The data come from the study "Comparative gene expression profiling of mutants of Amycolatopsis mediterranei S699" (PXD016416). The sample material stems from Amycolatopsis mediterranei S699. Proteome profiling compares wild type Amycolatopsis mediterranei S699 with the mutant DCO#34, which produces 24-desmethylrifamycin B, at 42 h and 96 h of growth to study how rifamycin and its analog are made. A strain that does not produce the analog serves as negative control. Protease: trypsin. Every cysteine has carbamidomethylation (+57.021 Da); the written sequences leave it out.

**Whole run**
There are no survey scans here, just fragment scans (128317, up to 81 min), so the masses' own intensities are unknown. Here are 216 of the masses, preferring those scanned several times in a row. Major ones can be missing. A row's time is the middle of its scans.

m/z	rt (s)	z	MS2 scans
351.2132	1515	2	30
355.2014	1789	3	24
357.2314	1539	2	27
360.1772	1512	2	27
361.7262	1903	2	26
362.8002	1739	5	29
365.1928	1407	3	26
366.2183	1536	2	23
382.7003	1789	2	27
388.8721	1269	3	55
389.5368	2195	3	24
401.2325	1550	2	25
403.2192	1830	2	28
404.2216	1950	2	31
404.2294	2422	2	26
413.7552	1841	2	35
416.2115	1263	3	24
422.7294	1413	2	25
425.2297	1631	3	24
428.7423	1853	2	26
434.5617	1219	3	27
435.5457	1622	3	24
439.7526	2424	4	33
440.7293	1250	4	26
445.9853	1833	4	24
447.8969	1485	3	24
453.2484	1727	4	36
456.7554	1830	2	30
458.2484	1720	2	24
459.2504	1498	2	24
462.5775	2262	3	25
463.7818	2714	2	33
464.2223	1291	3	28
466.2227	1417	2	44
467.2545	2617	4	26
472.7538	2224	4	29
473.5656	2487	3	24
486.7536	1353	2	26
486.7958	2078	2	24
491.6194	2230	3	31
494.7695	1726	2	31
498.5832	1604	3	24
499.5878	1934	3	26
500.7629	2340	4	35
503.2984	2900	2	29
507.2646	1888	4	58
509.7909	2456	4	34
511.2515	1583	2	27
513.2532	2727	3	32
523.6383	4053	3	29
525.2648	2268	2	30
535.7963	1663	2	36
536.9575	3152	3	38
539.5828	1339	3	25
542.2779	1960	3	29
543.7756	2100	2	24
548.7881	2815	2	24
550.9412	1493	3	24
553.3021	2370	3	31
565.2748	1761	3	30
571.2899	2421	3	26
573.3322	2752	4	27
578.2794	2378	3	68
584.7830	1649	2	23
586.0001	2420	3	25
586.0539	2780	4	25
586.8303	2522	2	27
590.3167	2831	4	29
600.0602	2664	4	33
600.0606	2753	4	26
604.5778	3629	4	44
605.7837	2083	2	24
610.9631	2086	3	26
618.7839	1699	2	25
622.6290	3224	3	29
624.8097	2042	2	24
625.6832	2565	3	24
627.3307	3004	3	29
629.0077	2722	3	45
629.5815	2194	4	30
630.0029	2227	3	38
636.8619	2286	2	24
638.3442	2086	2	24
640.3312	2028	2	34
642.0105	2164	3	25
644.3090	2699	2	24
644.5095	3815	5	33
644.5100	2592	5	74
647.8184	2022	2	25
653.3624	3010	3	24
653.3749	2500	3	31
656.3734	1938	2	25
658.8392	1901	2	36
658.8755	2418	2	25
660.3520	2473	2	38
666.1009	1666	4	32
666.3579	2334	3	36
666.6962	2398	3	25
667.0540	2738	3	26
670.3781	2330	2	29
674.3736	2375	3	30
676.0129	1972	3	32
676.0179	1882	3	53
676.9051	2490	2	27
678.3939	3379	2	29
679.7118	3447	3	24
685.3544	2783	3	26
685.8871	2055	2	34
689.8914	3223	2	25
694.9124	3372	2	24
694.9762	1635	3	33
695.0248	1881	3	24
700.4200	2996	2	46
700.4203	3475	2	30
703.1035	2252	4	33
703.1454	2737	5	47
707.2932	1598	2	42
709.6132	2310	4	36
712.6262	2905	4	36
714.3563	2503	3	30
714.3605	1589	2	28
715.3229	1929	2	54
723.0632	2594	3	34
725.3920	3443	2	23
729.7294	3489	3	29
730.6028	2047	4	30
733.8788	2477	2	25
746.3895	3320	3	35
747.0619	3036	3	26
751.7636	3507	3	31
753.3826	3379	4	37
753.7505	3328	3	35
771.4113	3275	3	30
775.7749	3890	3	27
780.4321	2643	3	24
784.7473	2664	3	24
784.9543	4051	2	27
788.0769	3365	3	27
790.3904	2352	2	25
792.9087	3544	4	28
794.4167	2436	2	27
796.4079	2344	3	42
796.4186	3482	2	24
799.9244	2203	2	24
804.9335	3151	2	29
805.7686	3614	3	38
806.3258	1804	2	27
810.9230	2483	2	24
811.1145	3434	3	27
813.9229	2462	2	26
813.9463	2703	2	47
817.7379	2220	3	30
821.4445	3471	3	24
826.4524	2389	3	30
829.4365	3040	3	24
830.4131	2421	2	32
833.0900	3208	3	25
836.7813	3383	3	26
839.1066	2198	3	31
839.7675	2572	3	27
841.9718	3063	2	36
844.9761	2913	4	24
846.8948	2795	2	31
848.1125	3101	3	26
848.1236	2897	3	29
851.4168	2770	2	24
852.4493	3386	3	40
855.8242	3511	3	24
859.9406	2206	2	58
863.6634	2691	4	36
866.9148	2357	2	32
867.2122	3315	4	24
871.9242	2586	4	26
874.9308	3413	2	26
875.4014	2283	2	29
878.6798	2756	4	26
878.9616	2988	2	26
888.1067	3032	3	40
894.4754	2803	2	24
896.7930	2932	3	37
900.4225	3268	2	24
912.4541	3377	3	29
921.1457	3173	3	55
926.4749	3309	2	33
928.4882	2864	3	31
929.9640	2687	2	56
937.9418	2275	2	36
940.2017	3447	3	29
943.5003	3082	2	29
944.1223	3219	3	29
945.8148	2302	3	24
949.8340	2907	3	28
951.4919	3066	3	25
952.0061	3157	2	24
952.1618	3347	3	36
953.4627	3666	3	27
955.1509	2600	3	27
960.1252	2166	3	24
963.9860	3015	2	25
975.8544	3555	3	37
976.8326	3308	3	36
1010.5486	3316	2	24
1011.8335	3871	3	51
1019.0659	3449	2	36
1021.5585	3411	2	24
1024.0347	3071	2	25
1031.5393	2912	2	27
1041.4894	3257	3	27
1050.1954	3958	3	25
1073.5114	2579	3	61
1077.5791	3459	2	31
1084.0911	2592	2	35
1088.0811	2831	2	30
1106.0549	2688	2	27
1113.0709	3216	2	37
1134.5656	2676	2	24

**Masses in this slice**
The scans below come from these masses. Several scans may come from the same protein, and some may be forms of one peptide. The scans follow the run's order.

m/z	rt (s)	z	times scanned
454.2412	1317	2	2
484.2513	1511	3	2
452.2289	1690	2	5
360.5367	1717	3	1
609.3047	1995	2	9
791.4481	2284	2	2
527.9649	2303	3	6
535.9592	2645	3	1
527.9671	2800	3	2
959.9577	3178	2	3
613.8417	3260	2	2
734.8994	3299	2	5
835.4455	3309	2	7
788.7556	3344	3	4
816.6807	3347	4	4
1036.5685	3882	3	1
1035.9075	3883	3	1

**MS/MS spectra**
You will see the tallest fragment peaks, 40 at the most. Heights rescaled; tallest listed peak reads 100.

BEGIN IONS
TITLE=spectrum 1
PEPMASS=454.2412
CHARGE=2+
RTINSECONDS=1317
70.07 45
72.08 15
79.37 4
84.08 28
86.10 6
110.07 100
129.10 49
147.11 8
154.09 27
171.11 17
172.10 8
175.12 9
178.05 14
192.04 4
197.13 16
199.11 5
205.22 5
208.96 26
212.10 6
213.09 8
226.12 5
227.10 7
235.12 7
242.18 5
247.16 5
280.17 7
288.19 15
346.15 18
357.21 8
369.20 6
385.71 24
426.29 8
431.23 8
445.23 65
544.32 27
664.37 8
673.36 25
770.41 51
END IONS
Peak labels: 70.07 is immonium P, 86.10 is immonium L/I, 110.07 is immonium H, 175.12 is y1, 199.11 is internal PE-28, 227.10 is internal PE, 235.12 is b2, 346.15 is b3-18, 385.71 is y7^2, 431.23 is y4, 445.23 is p-18^2, 544.32 is y5, 673.36 is y6, 770.41 is y7
Ranked matches:
* HPELAGQR, 99%
Protein: NADH dehydrogenase (RAM_26605, A0A9R0UAI9)

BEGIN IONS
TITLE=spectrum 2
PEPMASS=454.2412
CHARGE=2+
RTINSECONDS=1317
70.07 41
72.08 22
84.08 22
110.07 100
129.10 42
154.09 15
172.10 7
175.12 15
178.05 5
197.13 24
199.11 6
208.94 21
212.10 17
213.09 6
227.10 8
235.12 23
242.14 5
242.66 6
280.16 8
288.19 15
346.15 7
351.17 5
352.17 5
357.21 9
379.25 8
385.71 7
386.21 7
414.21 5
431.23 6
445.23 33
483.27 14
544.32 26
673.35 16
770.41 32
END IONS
The same precursor as scan 1 and at about the same time. The peaks in common include scan 1's b2, y1, y4, y5, y6, y7 and y7^2.
Peak labels: 70.07 is immonium P, 110.07 is immonium H, 175.12 is y1, 199.11 is internal PE-28, 227.10 is internal PE, 235.12 is b2, 346.15 is b3-18, 385.71 is y7^2, 414.21 is y4-17, 431.23 is y4, 445.23 is p-18^2, 544.32 is y5, 673.35 is y6, 770.41 is y7
Ranked matches:
* HPELAGQR, 99%
Protein: NADH dehydrogenase (RAM_26605, A0A9R0UAI9)

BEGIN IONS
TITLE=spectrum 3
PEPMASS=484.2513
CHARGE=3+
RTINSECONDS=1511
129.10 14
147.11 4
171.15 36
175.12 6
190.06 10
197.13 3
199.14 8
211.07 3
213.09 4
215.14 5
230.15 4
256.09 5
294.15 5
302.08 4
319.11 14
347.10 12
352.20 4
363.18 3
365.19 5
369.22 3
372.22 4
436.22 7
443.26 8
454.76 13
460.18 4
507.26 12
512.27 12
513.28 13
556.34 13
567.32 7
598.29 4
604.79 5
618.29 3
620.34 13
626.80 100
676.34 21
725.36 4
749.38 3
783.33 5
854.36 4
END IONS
Peak labels: 171.15 is a2, 175.12 is y1, 199.14 is b2, 352.20 is y3-17, 369.22 is y3, 454.76 is y8^2, 512.27 is y9^2, 567.32 is y5, 598.29 is y11^2, 618.29 is y12-17^2, 626.80 is y12^2, 676.34 is y13^2
Ranked matches:
* VVGGDDANRPTPPR, 99%
Protein: 4-diphosphocytidyl-2-C-methyl-D-erythritol kinase (ispE, A0A9R0P637)

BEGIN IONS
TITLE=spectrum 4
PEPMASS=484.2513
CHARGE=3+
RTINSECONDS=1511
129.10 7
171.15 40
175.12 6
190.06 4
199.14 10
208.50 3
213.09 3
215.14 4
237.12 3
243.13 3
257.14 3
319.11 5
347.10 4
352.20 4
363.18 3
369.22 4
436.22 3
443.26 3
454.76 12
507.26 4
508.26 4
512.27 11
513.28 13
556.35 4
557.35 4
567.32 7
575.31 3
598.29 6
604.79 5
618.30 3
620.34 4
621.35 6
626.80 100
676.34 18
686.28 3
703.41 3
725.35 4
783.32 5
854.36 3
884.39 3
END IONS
Same precursor as scan 3 and at about the same time. Shared peaks include scan 3's y1, y3, y5, y8^2, y9^2, y11^2, y12^2 and y13^2.
Peak labels: 171.15 is a2, 175.12 is y1, 199.14 is b2, 352.20 is y3-17, 369.22 is y3, 454.76 is y8^2, 512.27 is y9^2, 567.32 is y5, 598.29 is y11^2, 626.80 is y12^2, 676.34 is y13^2
Ranked matches:
* VVGGDDANRPTPPR, 99%
Protein: 4-diphosphocytidyl-2-C-methyl-D-erythritol kinase (ispE, A0A9R0P637)

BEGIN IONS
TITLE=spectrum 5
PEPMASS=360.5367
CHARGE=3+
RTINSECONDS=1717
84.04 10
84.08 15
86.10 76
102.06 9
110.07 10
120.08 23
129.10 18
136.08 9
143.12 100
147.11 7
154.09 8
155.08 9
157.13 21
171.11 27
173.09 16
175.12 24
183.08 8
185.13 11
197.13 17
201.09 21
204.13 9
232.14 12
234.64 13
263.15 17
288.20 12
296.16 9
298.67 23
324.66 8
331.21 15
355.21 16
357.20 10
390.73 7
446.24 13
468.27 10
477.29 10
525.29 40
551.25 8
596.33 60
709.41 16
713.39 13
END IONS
Peak labels: 84.04 is immonium E-18, 86.10 is immonium L/I, 102.06 is immonium E, 110.07 is immonium H, 143.12 is a2, 157.13 is internal AL-28, 171.11 is b2, 173.09 is internal EA-28, 175.12 is y1, 183.08 is internal EA-18, 185.13 is internal AL, 201.09 is internal EA, 232.14 is y2, 234.64 is y4^2, 263.15 is y5^2, 298.67 is y6^2, 331.21 is y3, 355.21 is y7^2, 390.73 is y8^2, 446.24 is y9-18^2, 468.27 is y4, 525.29 is y5, 596.33 is y6, 709.41 is y7
Ranked matches:
* AVEALAGHVGR, 99%
Protein: 4-diphosphocytidyl-2-C-methyl-D-erythritol kinase (ispE, A0A9R0P637)

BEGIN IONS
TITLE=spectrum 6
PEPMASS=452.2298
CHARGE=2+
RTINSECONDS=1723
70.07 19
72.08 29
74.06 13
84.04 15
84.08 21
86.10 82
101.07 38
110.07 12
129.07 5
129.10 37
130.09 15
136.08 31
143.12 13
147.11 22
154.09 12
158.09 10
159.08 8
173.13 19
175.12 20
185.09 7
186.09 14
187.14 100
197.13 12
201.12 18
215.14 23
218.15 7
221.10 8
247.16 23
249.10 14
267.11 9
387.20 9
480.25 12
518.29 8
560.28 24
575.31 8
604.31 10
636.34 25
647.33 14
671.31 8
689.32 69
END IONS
Peak labels: nothing assigned
Ranked matches: unassigned

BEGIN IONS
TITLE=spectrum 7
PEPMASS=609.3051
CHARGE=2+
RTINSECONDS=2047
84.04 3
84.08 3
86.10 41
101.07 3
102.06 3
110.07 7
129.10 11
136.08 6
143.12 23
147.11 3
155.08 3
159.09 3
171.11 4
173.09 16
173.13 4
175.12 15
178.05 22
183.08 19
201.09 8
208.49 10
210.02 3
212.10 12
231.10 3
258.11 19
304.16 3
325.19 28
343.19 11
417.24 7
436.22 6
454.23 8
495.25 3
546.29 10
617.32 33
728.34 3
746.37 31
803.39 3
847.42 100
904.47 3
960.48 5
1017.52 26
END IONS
Peak labels: 84.04 is immonium E-18, 86.10 is immonium L/I, 102.06 is a1, 143.12 is internal GI-28, 171.11 is internal GI, 173.09 is a2, 175.12 is y1, 183.08 is b2-18, 201.09 is b2, 231.10 is internal TE, 258.11 is b3, 304.16 is y2, 343.19 is internal AGIT, 417.24 is y3, 454.23 is b5-18, 546.29 is y4, 617.32 is y5, 746.37 is y6, 847.42 is y7, 1017.52 is y9
Ranked matches:
* EAGITEAELER, 99%
Protein: Xanthine dehydrogenase accessory factor (RAM_09485, A0A9R0NTM6)

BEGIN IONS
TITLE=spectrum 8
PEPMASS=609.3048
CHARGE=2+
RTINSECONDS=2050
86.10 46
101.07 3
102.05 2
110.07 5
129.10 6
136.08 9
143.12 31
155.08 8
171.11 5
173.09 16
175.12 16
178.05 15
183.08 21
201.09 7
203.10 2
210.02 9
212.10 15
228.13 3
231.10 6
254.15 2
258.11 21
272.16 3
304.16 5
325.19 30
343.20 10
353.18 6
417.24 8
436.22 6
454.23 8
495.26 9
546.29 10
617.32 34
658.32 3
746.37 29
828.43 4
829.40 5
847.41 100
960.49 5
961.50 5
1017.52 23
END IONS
The same precursor as scan 7 and at about the same time. The peaks in common include that scan's y1, y2, y3, y4, y5, y6, y7 and y9.
Peak labels: 86.10 is immonium L/I, 102.05 is a1, 143.12 is internal GI-28, 171.11 is internal GI, 173.09 is a2, 175.12 is y1, 183.08 is b2-18, 201.09 is b2, 203.10 is internal TE-28, 231.10 is internal TE, 254.15 is internal GIT-18, 258.11 is b3, 272.16 is internal GIT, 304.16 is y2, 343.20 is internal AGIT, 353.18 is b4-18, 417.24 is y3, 454.23 is b5-18, 546.29 is y4, 617.32 is y5, 746.37 is y6, 829.40 is y7-18, 847.41 is y7, 960.49 is y8, 961.50 is y8 isotope, 1017.52 is y9
Ranked matches:
* EAGITEAELER, 99%
Protein: Xanthine dehydrogenase accessory factor (RAM_09485, A0A9R0NTM6)

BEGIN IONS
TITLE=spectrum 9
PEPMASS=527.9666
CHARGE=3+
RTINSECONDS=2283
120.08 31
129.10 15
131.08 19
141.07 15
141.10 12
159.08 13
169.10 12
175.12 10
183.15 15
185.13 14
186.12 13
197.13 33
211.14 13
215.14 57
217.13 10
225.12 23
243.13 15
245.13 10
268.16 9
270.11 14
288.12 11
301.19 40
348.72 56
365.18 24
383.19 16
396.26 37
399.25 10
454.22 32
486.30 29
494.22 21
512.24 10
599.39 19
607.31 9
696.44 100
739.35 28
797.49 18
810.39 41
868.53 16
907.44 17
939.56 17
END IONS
Peak labels: 129.10 is y1-18, 131.08 is internal GT-28, 141.07 is internal GT-18, 159.08 is internal GT, 183.15 is internal PL-28, 185.13 is internal LA, 186.12 is y2-18, 211.14 is internal PL, 215.14 is a2, 225.12 is b2-18, 243.13 is b2, 268.16 is internal PLG, 270.11 is internal GTE-18, 288.12 is internal GTE, 301.19 is y3, 348.72 is y7^2, 383.19 is b4-18, 396.26 is internal PLGK, 399.25 is y8^2, 486.30 is y5, 512.24 is b5-18, 599.39 is y6, 696.44 is y7, 797.49 is y8, 868.53 is y9, 939.56 is y10
Ranked matches:
* ELGTELAATPLGKPGK, 99%
Protein: ACT domain-containing protein (RAM_08490, A0A9R0NT42)

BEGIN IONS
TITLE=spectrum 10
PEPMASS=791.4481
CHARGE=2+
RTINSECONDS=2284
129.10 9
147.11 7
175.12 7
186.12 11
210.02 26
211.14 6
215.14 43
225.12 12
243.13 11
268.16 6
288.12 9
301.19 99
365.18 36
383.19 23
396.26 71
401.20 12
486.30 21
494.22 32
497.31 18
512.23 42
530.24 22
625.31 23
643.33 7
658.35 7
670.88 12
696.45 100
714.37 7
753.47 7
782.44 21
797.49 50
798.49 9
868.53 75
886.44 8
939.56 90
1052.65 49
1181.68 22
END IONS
Same neutral mass as scan 9, in a different charge state and at about the same time. The peaks in common include scan 9's b2, y3, y5, y7, y8, y9 and y10.
Peak labels: 129.10 is y1-18, 147.11 is y1, 186.12 is y2-18, 211.14 is internal PL, 215.14 is a2, 225.12 is b2-18, 243.13 is b2, 268.16 is internal PLG, 288.12 is internal GTE, 301.19 is y3, 383.19 is b4-18, 396.26 is internal PLGK, 401.20 is b4, 486.30 is y5, 512.23 is b5-18, 530.24 is b5, 625.31 is b6-18, 643.33 is b6, 696.45 is y7, 714.37 is b7, 782.44 is p-18^2, 797.49 is y8, 868.53 is y9, 886.44 is b9, 939.56 is y10, 1052.65 is y11, 1181.68 is y12
Ranked matches:
* ELGTELAATPLGKPGK, 99%
Protein: ACT domain-containing protein (RAM_08490, A0A9R0NT42)

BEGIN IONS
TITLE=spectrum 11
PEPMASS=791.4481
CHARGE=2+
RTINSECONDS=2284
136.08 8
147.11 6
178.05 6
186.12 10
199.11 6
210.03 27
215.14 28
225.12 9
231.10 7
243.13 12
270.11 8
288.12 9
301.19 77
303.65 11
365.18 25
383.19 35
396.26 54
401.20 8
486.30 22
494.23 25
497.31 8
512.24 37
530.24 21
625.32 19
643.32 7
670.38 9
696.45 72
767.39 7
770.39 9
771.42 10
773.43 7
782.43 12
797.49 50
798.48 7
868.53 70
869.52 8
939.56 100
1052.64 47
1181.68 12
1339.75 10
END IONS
Same precursor as scan 10 and at about the same time. The peaks in common include that scan's y3, y5, y7, y8, y9, y10, y11 and y12.
Peak labels: 147.11 is y1, 186.12 is y2-18, 199.11 is internal TP, 215.14 is a2, 225.12 is b2-18, 231.10 is internal TE, 243.13 is b2, 301.19 is y3, 383.19 is b4-18, 396.26 is internal PLGK, 401.20 is b4, 486.30 is y5, 512.24 is b5-18, 530.24 is b5, 625.32 is b6-18, 643.32 is b6, 670.38 is y14^2, 696.45 is y7, 767.39 is b8-18, 782.43 is p-18^2, 797.49 is y8, 868.53 is y9, 939.56 is y10, 1052.64 is y11, 1181.68 is y12, 1339.75 is y14
Ranked matches:
* ELGTELAATPLGKPGK, 99%
Protein: ACT domain-containing protein (RAM_08490, A0A9R0NT42)

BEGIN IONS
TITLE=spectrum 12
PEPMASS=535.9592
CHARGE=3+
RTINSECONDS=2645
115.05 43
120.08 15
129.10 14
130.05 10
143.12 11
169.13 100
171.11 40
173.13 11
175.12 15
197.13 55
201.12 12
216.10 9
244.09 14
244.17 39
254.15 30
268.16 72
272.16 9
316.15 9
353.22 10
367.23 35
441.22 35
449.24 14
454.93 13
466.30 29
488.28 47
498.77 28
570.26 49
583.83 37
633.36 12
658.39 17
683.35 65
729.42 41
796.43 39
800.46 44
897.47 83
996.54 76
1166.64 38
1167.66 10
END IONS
Peak labels: 115.05 is b2, 143.12 is internal VA-28, 169.13 is internal PV-28, 171.11 is internal VA, 173.13 is internal VT-28, 175.12 is y1, 197.13 is internal PV, 201.12 is internal VT, 216.10 is a3, 244.09 is b3, 268.16 is internal PVA, 367.23 is internal PVAV, 441.22 is y3, 449.24 is y7^2, 454.93 is y12^3, 466.30 is internal PVAVV, 498.77 is y8^2, 570.26 is y4, 583.83 is y10^2, 633.36 is y11^2, 683.35 is y5, 796.43 is y6, 897.47 is y7, 996.54 is y8, 1166.64 is y10
Ranked matches:
* GGEPVAVVTIIEHER, 99%
Protein: Xanthine dehydrogenase accessory factor (RAM_09485, A0A9R0NTM6)
Probably mixed in: ASLAAGIPFPK (2+, m/z 536.31): 244.17 is y2, 272.16 is b3, 488.28 is y4, 658.39 is y6, 729.42 is y7, 800.46 is y8

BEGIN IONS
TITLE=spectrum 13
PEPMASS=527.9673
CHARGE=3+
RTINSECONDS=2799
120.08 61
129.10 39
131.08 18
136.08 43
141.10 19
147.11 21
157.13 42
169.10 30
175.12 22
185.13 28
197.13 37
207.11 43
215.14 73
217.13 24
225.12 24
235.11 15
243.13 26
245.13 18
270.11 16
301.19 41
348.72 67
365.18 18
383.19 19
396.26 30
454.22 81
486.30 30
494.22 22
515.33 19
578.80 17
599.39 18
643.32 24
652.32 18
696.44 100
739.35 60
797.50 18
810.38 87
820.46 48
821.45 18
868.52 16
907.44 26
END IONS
Same neutral mass as scan 10, in a different charge state, but 9 min later. Recurring here: that scan's b2, b6, y1, y3, y5, y7, y8 and y9.
Peak labels: 129.10 is y1-18, 147.11 is y1, 215.14 is a2, 225.12 is b2-18, 243.13 is b2, 301.19 is y3, 348.72 is y7^2, 383.19 is b4-18, 396.26 is internal PLGK, 486.30 is y5, 599.39 is y6, 643.32 is b6, 696.44 is y7, 797.50 is y8, 868.52 is y9
Ranked matches:
* ELGTELAATPLGKPGK, 99%
Protein: ACT domain-containing protein (RAM_08490, A0A9R0NT42)

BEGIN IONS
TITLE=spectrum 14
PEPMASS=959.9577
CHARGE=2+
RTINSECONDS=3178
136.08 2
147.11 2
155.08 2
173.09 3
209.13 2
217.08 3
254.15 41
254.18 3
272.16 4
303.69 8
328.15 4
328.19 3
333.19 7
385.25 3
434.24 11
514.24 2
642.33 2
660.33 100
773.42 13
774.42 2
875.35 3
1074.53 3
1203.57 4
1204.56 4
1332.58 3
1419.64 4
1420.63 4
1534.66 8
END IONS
Peak labels: 147.11 is y1, 155.08 is b2-18, 173.09 is b2, 217.08 is internal SE, 254.15 is b3-18, 272.16 is b3, 328.15 is internal PET, 328.19 is internal VLD, 333.19 is y2, 385.25 is b4, 434.24 is y3, 642.33 is y5-18, 660.33 is y5, 773.42 is y6, 1074.53 is y8, 1203.57 is y9, 1419.64 is y11, 1420.63 is y11 isotope, 1534.66 is y12
Ranked matches:
* ATVLDSEEDWIPETWK, 99%
Protein: ACT domain-containing protein (RAM_08490, A0A9R0NT42)

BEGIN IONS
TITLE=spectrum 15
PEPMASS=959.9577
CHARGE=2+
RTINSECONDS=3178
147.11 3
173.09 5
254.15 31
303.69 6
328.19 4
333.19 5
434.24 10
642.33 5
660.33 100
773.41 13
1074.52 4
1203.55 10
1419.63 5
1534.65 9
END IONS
Same precursor as scan 14 and at about the same time. Recurring here: scan 14's y2, y3, y5, y6, y8, y9, y11 and y12.
Peak labels: 147.11 is y1, 173.09 is b2, 254.15 is b3-18, 328.19 is internal VLD, 333.19 is y2, 434.24 is y3, 642.33 is y5-18, 660.33 is y5, 773.41 is y6, 1074.52 is y8, 1203.55 is y9, 1419.63 is y11, 1534.65 is y12
Ranked matches:
* ATVLDSEEDWIPETWK, 99%
Protein: ACT domain-containing protein (RAM_08490, A0A9R0NT42)

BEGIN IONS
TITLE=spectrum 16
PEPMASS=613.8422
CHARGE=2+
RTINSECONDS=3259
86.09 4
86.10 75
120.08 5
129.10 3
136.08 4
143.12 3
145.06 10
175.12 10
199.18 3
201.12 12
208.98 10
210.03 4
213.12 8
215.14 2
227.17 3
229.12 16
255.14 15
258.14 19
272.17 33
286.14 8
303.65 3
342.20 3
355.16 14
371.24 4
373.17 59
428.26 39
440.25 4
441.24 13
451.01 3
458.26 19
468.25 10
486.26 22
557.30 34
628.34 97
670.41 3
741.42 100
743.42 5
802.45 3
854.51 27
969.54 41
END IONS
Peak labels: 86.10 is immonium L/I, 145.06 is b2, 175.12 is y1, 199.18 is internal IL-28, 201.12 is internal LD-28, 227.17 is internal IL, 229.12 is internal LD, 255.14 is y2-17, 258.14 is b3, 272.17 is y2, 286.14 is internal GLD, 342.20 is internal LDI, 355.16 is b4-18, 371.24 is y3, 373.17 is b4, 428.26 is y4, 458.26 is a5, 468.25 is b5-18, 486.26 is b5, 557.30 is y5, 628.34 is y6, 741.42 is y7, 854.51 is y8, 969.54 is y9
Ranked matches:
* SGLDILAEGVPR, 99%
Protein: ACT domain-containing protein (RAM_08490, A0A9R0NT42)

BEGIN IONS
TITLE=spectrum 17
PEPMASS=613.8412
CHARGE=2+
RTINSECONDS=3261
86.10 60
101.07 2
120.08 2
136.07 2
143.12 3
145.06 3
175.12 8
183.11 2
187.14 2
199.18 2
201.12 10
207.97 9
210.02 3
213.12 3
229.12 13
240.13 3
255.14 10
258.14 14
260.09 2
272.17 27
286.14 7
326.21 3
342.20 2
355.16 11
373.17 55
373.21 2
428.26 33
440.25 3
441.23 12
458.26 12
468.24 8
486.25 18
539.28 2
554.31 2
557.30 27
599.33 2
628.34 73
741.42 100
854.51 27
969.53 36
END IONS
The same precursor as scan 16 and at about the same time. Recurring here: scan 16's y1, y2, y4, y5, y6, y7, y8 and y9.
Peak labels: 86.10 is immonium L/I, 145.06 is b2, 175.12 is y1, 201.12 is internal LD-28, 229.12 is internal LD, 240.13 is b3-18, 255.14 is y2-17, 258.14 is b3, 272.17 is y2, 286.14 is internal GLD, 342.20 is internal LDI, 355.16 is b4-18, 373.17 is b4, 428.26 is y4, 458.26 is a5, 468.24 is b5-18, 486.25 is b5, 557.30 is y5, 628.34 is y6, 741.42 is y7, 854.51 is y8, 969.53 is y9
Ranked matches:
* SGLDILAEGVPR, 99%
Protein: ACT domain-containing protein (RAM_08490, A0A9R0NT42)

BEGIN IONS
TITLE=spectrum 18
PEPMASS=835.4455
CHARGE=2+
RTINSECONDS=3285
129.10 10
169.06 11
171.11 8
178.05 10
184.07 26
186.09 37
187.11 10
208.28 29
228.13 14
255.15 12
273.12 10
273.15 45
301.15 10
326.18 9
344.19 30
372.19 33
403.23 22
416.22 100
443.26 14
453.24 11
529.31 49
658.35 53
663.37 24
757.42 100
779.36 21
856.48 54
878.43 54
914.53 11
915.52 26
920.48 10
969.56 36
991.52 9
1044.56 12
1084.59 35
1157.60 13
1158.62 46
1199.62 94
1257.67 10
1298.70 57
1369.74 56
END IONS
Peak labels: 171.11 is internal VA, 184.07 is b3-18, 228.13 is internal GVA, 273.15 is a4, 301.15 is b4, 344.19 is a5, 372.19 is b5, 416.22 is y4, 453.24 is b6-18, 529.31 is y5, 658.35 is y6, 757.42 is y7, 856.48 is y8, 969.56 is y9, 1084.59 is y10, 1199.62 is y11, 1298.70 is y12, 1369.74 is y13
Ranked matches:
* GSGVAVDDLVVELPSGR, 99%
Protein: ACT domain-containing protein (RAM_08490, A0A9R0NT42)

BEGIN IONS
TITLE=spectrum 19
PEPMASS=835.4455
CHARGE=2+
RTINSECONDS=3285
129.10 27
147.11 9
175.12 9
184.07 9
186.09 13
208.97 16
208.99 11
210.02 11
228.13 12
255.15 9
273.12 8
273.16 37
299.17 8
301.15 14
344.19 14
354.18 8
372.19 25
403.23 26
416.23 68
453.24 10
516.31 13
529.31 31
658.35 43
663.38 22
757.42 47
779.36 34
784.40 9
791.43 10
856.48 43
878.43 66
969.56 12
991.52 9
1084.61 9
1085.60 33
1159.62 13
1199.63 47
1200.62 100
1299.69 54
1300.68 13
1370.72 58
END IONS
The same precursor as scan 18 and at about the same time. Recurring here: that scan's y4, y5, y6, y7, y8, y9, y10 and y11.
Peak labels: 175.12 is y1, 184.07 is b3-18, 228.13 is internal GVA, 273.16 is a4, 301.15 is b4, 344.19 is a5, 354.18 is b5-18, 372.19 is b5, 416.23 is y4, 453.24 is b6-18, 529.31 is y5, 658.35 is y6, 757.42 is y7, 856.48 is y8, 969.56 is y9, 1084.61 is y10, 1199.63 is y11
Ranked matches:
* GSGVAVDDLVVELPSGR, 99%
Protein: ACT domain-containing protein (RAM_08490, A0A9R0NT42)

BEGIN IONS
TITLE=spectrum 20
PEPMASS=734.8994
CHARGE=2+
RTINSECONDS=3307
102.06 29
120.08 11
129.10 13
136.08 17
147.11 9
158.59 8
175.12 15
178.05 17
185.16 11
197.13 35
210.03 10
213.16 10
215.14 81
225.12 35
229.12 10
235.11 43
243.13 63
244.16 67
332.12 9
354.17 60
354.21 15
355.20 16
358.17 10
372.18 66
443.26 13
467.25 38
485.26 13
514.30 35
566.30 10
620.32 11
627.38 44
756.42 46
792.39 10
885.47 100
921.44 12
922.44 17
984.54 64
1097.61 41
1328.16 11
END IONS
Peak labels: 102.06 is a1, 129.10 is y1-18, 147.11 is y1, 185.16 is internal LV-28, 213.16 is internal LV, 215.14 is a2, 225.12 is b2-18, 229.12 is internal VE, 243.13 is b2, 244.16 is y2, 354.17 is b3-18, 354.21 is y3-18, 355.20 is y3-17, 372.18 is b3, 443.26 is y4, 467.25 is b4-18, 485.26 is b4, 514.30 is y5, 627.38 is y6, 756.42 is y7, 885.47 is y8, 984.54 is y9, 1097.61 is y10
Ranked matches:
* ELELVEEIAAQPK, 99%
Protein: ACT domain-containing protein (RAM_08490, A0A9R0NT42)

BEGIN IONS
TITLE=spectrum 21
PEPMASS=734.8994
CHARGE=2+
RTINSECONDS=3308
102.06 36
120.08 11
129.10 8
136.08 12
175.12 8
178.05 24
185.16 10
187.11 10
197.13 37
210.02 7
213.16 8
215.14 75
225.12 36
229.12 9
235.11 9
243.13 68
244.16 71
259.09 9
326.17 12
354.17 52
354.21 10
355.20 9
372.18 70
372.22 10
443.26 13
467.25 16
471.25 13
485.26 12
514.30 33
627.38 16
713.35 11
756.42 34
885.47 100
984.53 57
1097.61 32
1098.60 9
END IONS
The same precursor as scan 20 and at about the same time. Recurring here: that scan's y2, y4, y5, y6, y7, y8, y9 and y10.
Peak labels: 102.06 is a1, 129.10 is y1-18, 185.16 is internal LV-28, 213.16 is internal LV, 215.14 is a2, 225.12 is b2-18, 229.12 is internal VE, 243.13 is b2, 244.16 is y2, 259.09 is internal EE, 354.17 is b3-18, 354.21 is y3-18, 355.20 is y3-17, 372.18 is b3, 372.22 is y3, 443.26 is y4, 467.25 is b4-18, 471.25 is internal ELVE, 485.26 is b4, 514.30 is y5, 627.38 is y6, 756.42 is y7, 885.47 is y8, 984.53 is y9, 1097.61 is y10
Ranked matches:
* ELELVEEIAAQPK, 99%
Protein: ACT domain-containing protein (RAM_08490, A0A9R0NT42)

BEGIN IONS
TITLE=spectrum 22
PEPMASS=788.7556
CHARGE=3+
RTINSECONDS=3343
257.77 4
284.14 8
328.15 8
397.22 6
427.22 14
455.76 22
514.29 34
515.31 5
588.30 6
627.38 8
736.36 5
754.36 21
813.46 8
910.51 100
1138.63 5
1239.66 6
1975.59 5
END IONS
Peak labels: 284.14 is internal PW, 328.15 is internal PET, 397.22 is internal LPW, 427.22 is internal PITD, 455.76 is y7^2, 514.29 is y4, 588.30 is b7, 627.38 is y5, 813.46 is y6, 910.51 is y7, 1138.63 is y9, 1239.66 is y10
Ranked matches:
* LASSSAAPETPITDLPWLPLER, 90%
Protein: ACT domain-containing protein (RAM_08490, A0A9R0NT42)

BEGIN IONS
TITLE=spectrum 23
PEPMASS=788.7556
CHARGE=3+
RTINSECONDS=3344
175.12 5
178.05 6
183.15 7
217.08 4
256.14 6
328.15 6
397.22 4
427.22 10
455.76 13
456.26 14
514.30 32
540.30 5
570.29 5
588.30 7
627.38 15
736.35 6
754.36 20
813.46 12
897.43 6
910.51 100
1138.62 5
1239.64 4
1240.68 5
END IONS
Same precursor as scan 22 and at about the same time. Shared peaks include scan 22's b7, y4, y5, y6, y7, y7^2 and y9.
Peak labels: 175.12 is y1, 217.08 is internal TD, 328.15 is internal PET, 397.22 is internal LPW, 427.22 is internal PITD, 455.76 is y7^2, 456.26 is y7^2 isotope, 514.30 is y4, 540.30 is internal PITDL, 570.29 is b7-18, 588.30 is b7, 627.38 is y5, 813.46 is y6, 897.43 is b10-18, 910.51 is y7, 1138.62 is y9
Ranked matches:
* LASSSAAPETPITDLPWLPLER, 90%
Protein: ACT domain-containing protein (RAM_08490, A0A9R0NT42)

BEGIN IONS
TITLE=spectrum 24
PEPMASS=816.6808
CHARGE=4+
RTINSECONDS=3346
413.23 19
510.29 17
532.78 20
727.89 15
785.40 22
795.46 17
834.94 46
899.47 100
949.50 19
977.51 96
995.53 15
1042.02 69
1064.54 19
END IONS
Peak labels: 413.23 is y3, 510.29 is b5, 727.89 is y13^2, 785.40 is y14^2, 795.46 is b8, 834.94 is y15^2, 899.47 is y16^2, 977.51 is y18^2, 995.53 is b10, 1042.02 is y19^2, 1064.54 is b11-18
Ranked matches:
* LPDALITAAESVEGVEVDAVRPYAGVLDTHR, 90%
Protein: ACT domain-containing protein (RAM_08490, A0A9R0NT42)

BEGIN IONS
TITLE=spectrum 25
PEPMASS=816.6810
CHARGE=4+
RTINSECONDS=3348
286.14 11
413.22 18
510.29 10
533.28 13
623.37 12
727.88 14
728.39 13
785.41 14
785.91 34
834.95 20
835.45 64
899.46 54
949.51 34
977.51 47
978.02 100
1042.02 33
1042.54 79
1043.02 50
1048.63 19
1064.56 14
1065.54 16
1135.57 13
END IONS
The same precursor as scan 24 and at about the same time. Shared peaks include that scan's b5, y3, y14^2, y15^2, y16^2, y18^2 and y19^2.
Peak labels: 286.14 is internal VEG, 413.22 is y3, 510.29 is b5, 623.37 is b6, 785.41 is y14^2, 834.95 is y15^2, 899.46 is y16^2, 977.51 is y18^2, 978.02 is y18^2 isotope, 1042.02 is y19^2, 1064.56 is b11-18
Ranked matches:
* LPDALITAAESVEGVEVDAVRPYAGVLDTHR, 90%
Protein: ACT domain-containing protein (RAM_08490, A0A9R0NT42)

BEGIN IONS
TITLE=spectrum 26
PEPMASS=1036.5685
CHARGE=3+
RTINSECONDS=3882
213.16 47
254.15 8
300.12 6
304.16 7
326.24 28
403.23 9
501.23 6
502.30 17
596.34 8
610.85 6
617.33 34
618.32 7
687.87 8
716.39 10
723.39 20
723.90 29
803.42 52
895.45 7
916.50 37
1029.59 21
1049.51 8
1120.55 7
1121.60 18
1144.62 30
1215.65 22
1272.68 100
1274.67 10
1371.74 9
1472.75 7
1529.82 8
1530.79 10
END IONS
Peak labels: 213.16 is b2, 300.12 is internal PDS, 304.16 is y2, 326.24 is b3, 403.23 is y3, 502.30 is y4, 617.33 is y5, 716.39 is y6, 803.42 is y7, 916.50 is y8, 1029.59 is y9, 1121.60 is b12, 1144.62 is y10, 1215.65 is y11, 1272.68 is y12, 1371.74 is y13, 1529.82 is y15
Ranked matches:
* VLLPDSPGTLGAVATALGTVGADILSVDVVER at M+2, 90%
Protein: ACT domain-containing protein (RAM_08490, A0A9R0NT42)

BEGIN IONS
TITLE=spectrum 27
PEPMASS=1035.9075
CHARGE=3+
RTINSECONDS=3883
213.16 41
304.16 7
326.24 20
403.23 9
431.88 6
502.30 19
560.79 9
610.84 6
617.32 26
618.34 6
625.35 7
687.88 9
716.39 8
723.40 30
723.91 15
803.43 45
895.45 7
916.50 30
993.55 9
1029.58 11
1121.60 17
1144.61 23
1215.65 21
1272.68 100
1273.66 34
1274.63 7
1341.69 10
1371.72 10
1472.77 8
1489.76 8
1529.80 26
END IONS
Peak labels: 213.16 is b2, 304.16 is y2, 326.24 is b3, 403.23 is y3, 502.30 is y4, 617.32 is y5, 625.35 is b6, 716.39 is y6, 803.43 is y7, 916.50 is y8, 993.55 is b10, 1029.58 is y9, 1121.60 is b12, 1144.61 is y10, 1215.65 is y11, 1272.68 is y12, 1371.72 is y13, 1472.77 is y14, 1529.80 is y15
Ranked matches:
* VLLPDSPGTLGAVATALGTVGADILSVDVVER, 99%
Protein: ACT domain-containing protein (RAM_08490, A0A9R0NT42)

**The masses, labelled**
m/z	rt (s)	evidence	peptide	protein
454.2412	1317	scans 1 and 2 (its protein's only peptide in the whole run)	HPELAGQR	NADH dehydrogenase (A0A9R0UAI9) (rests on one peptide)
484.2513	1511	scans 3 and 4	VVGGDDANRPTPPR	ispE
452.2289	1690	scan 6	unknown	-
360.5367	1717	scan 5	AVEALAGHVGR	ispE
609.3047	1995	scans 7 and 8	EAGITEAELER	Xanthine dehydrogenase accessory factor (A0A9R0NTM6)
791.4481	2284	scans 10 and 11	ELGTELAATPLGKPGK	ACT domain-containing protein (A0A9R0NT42)
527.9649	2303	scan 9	ELGTELAATPLGKPGK	ACT domain-containing protein (A0A9R0NT42)
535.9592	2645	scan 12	GGEPVAVVTIIEHER	Xanthine dehydrogenase accessory factor (A0A9R0NTM6)
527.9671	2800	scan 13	ELGTELAATPLGKPGK	ACT domain-containing protein (A0A9R0NT42)
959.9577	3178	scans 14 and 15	ATVLDSEEDWIPETWK	ACT domain-containing protein (A0A9R0NT42)
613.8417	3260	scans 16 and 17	SGLDILAEGVPR	ACT domain-containing protein (A0A9R0NT42)
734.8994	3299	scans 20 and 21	ELELVEEIAAQPK	ACT domain-containing protein (A0A9R0NT42)
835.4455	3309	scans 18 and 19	GSGVAVDDLVVELPSGR	ACT domain-containing protein (A0A9R0NT42)
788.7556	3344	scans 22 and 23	LASSSAAPETPITDLPWLPLER	ACT domain-containing protein (A0A9R0NT42)
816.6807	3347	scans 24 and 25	LPDALITAAESVEGVEVDAVRPYAGVLDTHR	ACT domain-containing protein (A0A9R0NT42)
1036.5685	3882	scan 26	VLLPDSPGTLGAVATALGTVGADILSVDVVER at M+2	ACT domain-containing protein (A0A9R0NT42)
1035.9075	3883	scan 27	VLLPDSPGTLGAVATALGTVGADILSVDVVER	ACT domain-containing protein (A0A9R0NT42)

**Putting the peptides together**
- Scans 3, 4 and 5: 2 peptides of 4-diphosphocytidyl-2-C-methyl-D-erythritol kinase (ispE, A0A9R0P637). These scans cover residues 62-72 and 288-301 of its 304 residues.
- Scans 7, 8 and 12: 2 peptides of Xanthine dehydrogenase accessory factor (RAM_09485, A0A9R0NTM6). These scans cover residues 119-133 and 314-324 of its 370 residues.
- Scans 9, 10, 11, 13, 14, 15, 16, 17, 18, 19, 20, 21, 22, 23, 24, 25, 26 and 27: 8 peptides of ACT domain-containing protein (RAM_08490, A0A9R0NT42). These scans cover residues 8-112 and 132-185 of its 218 residues.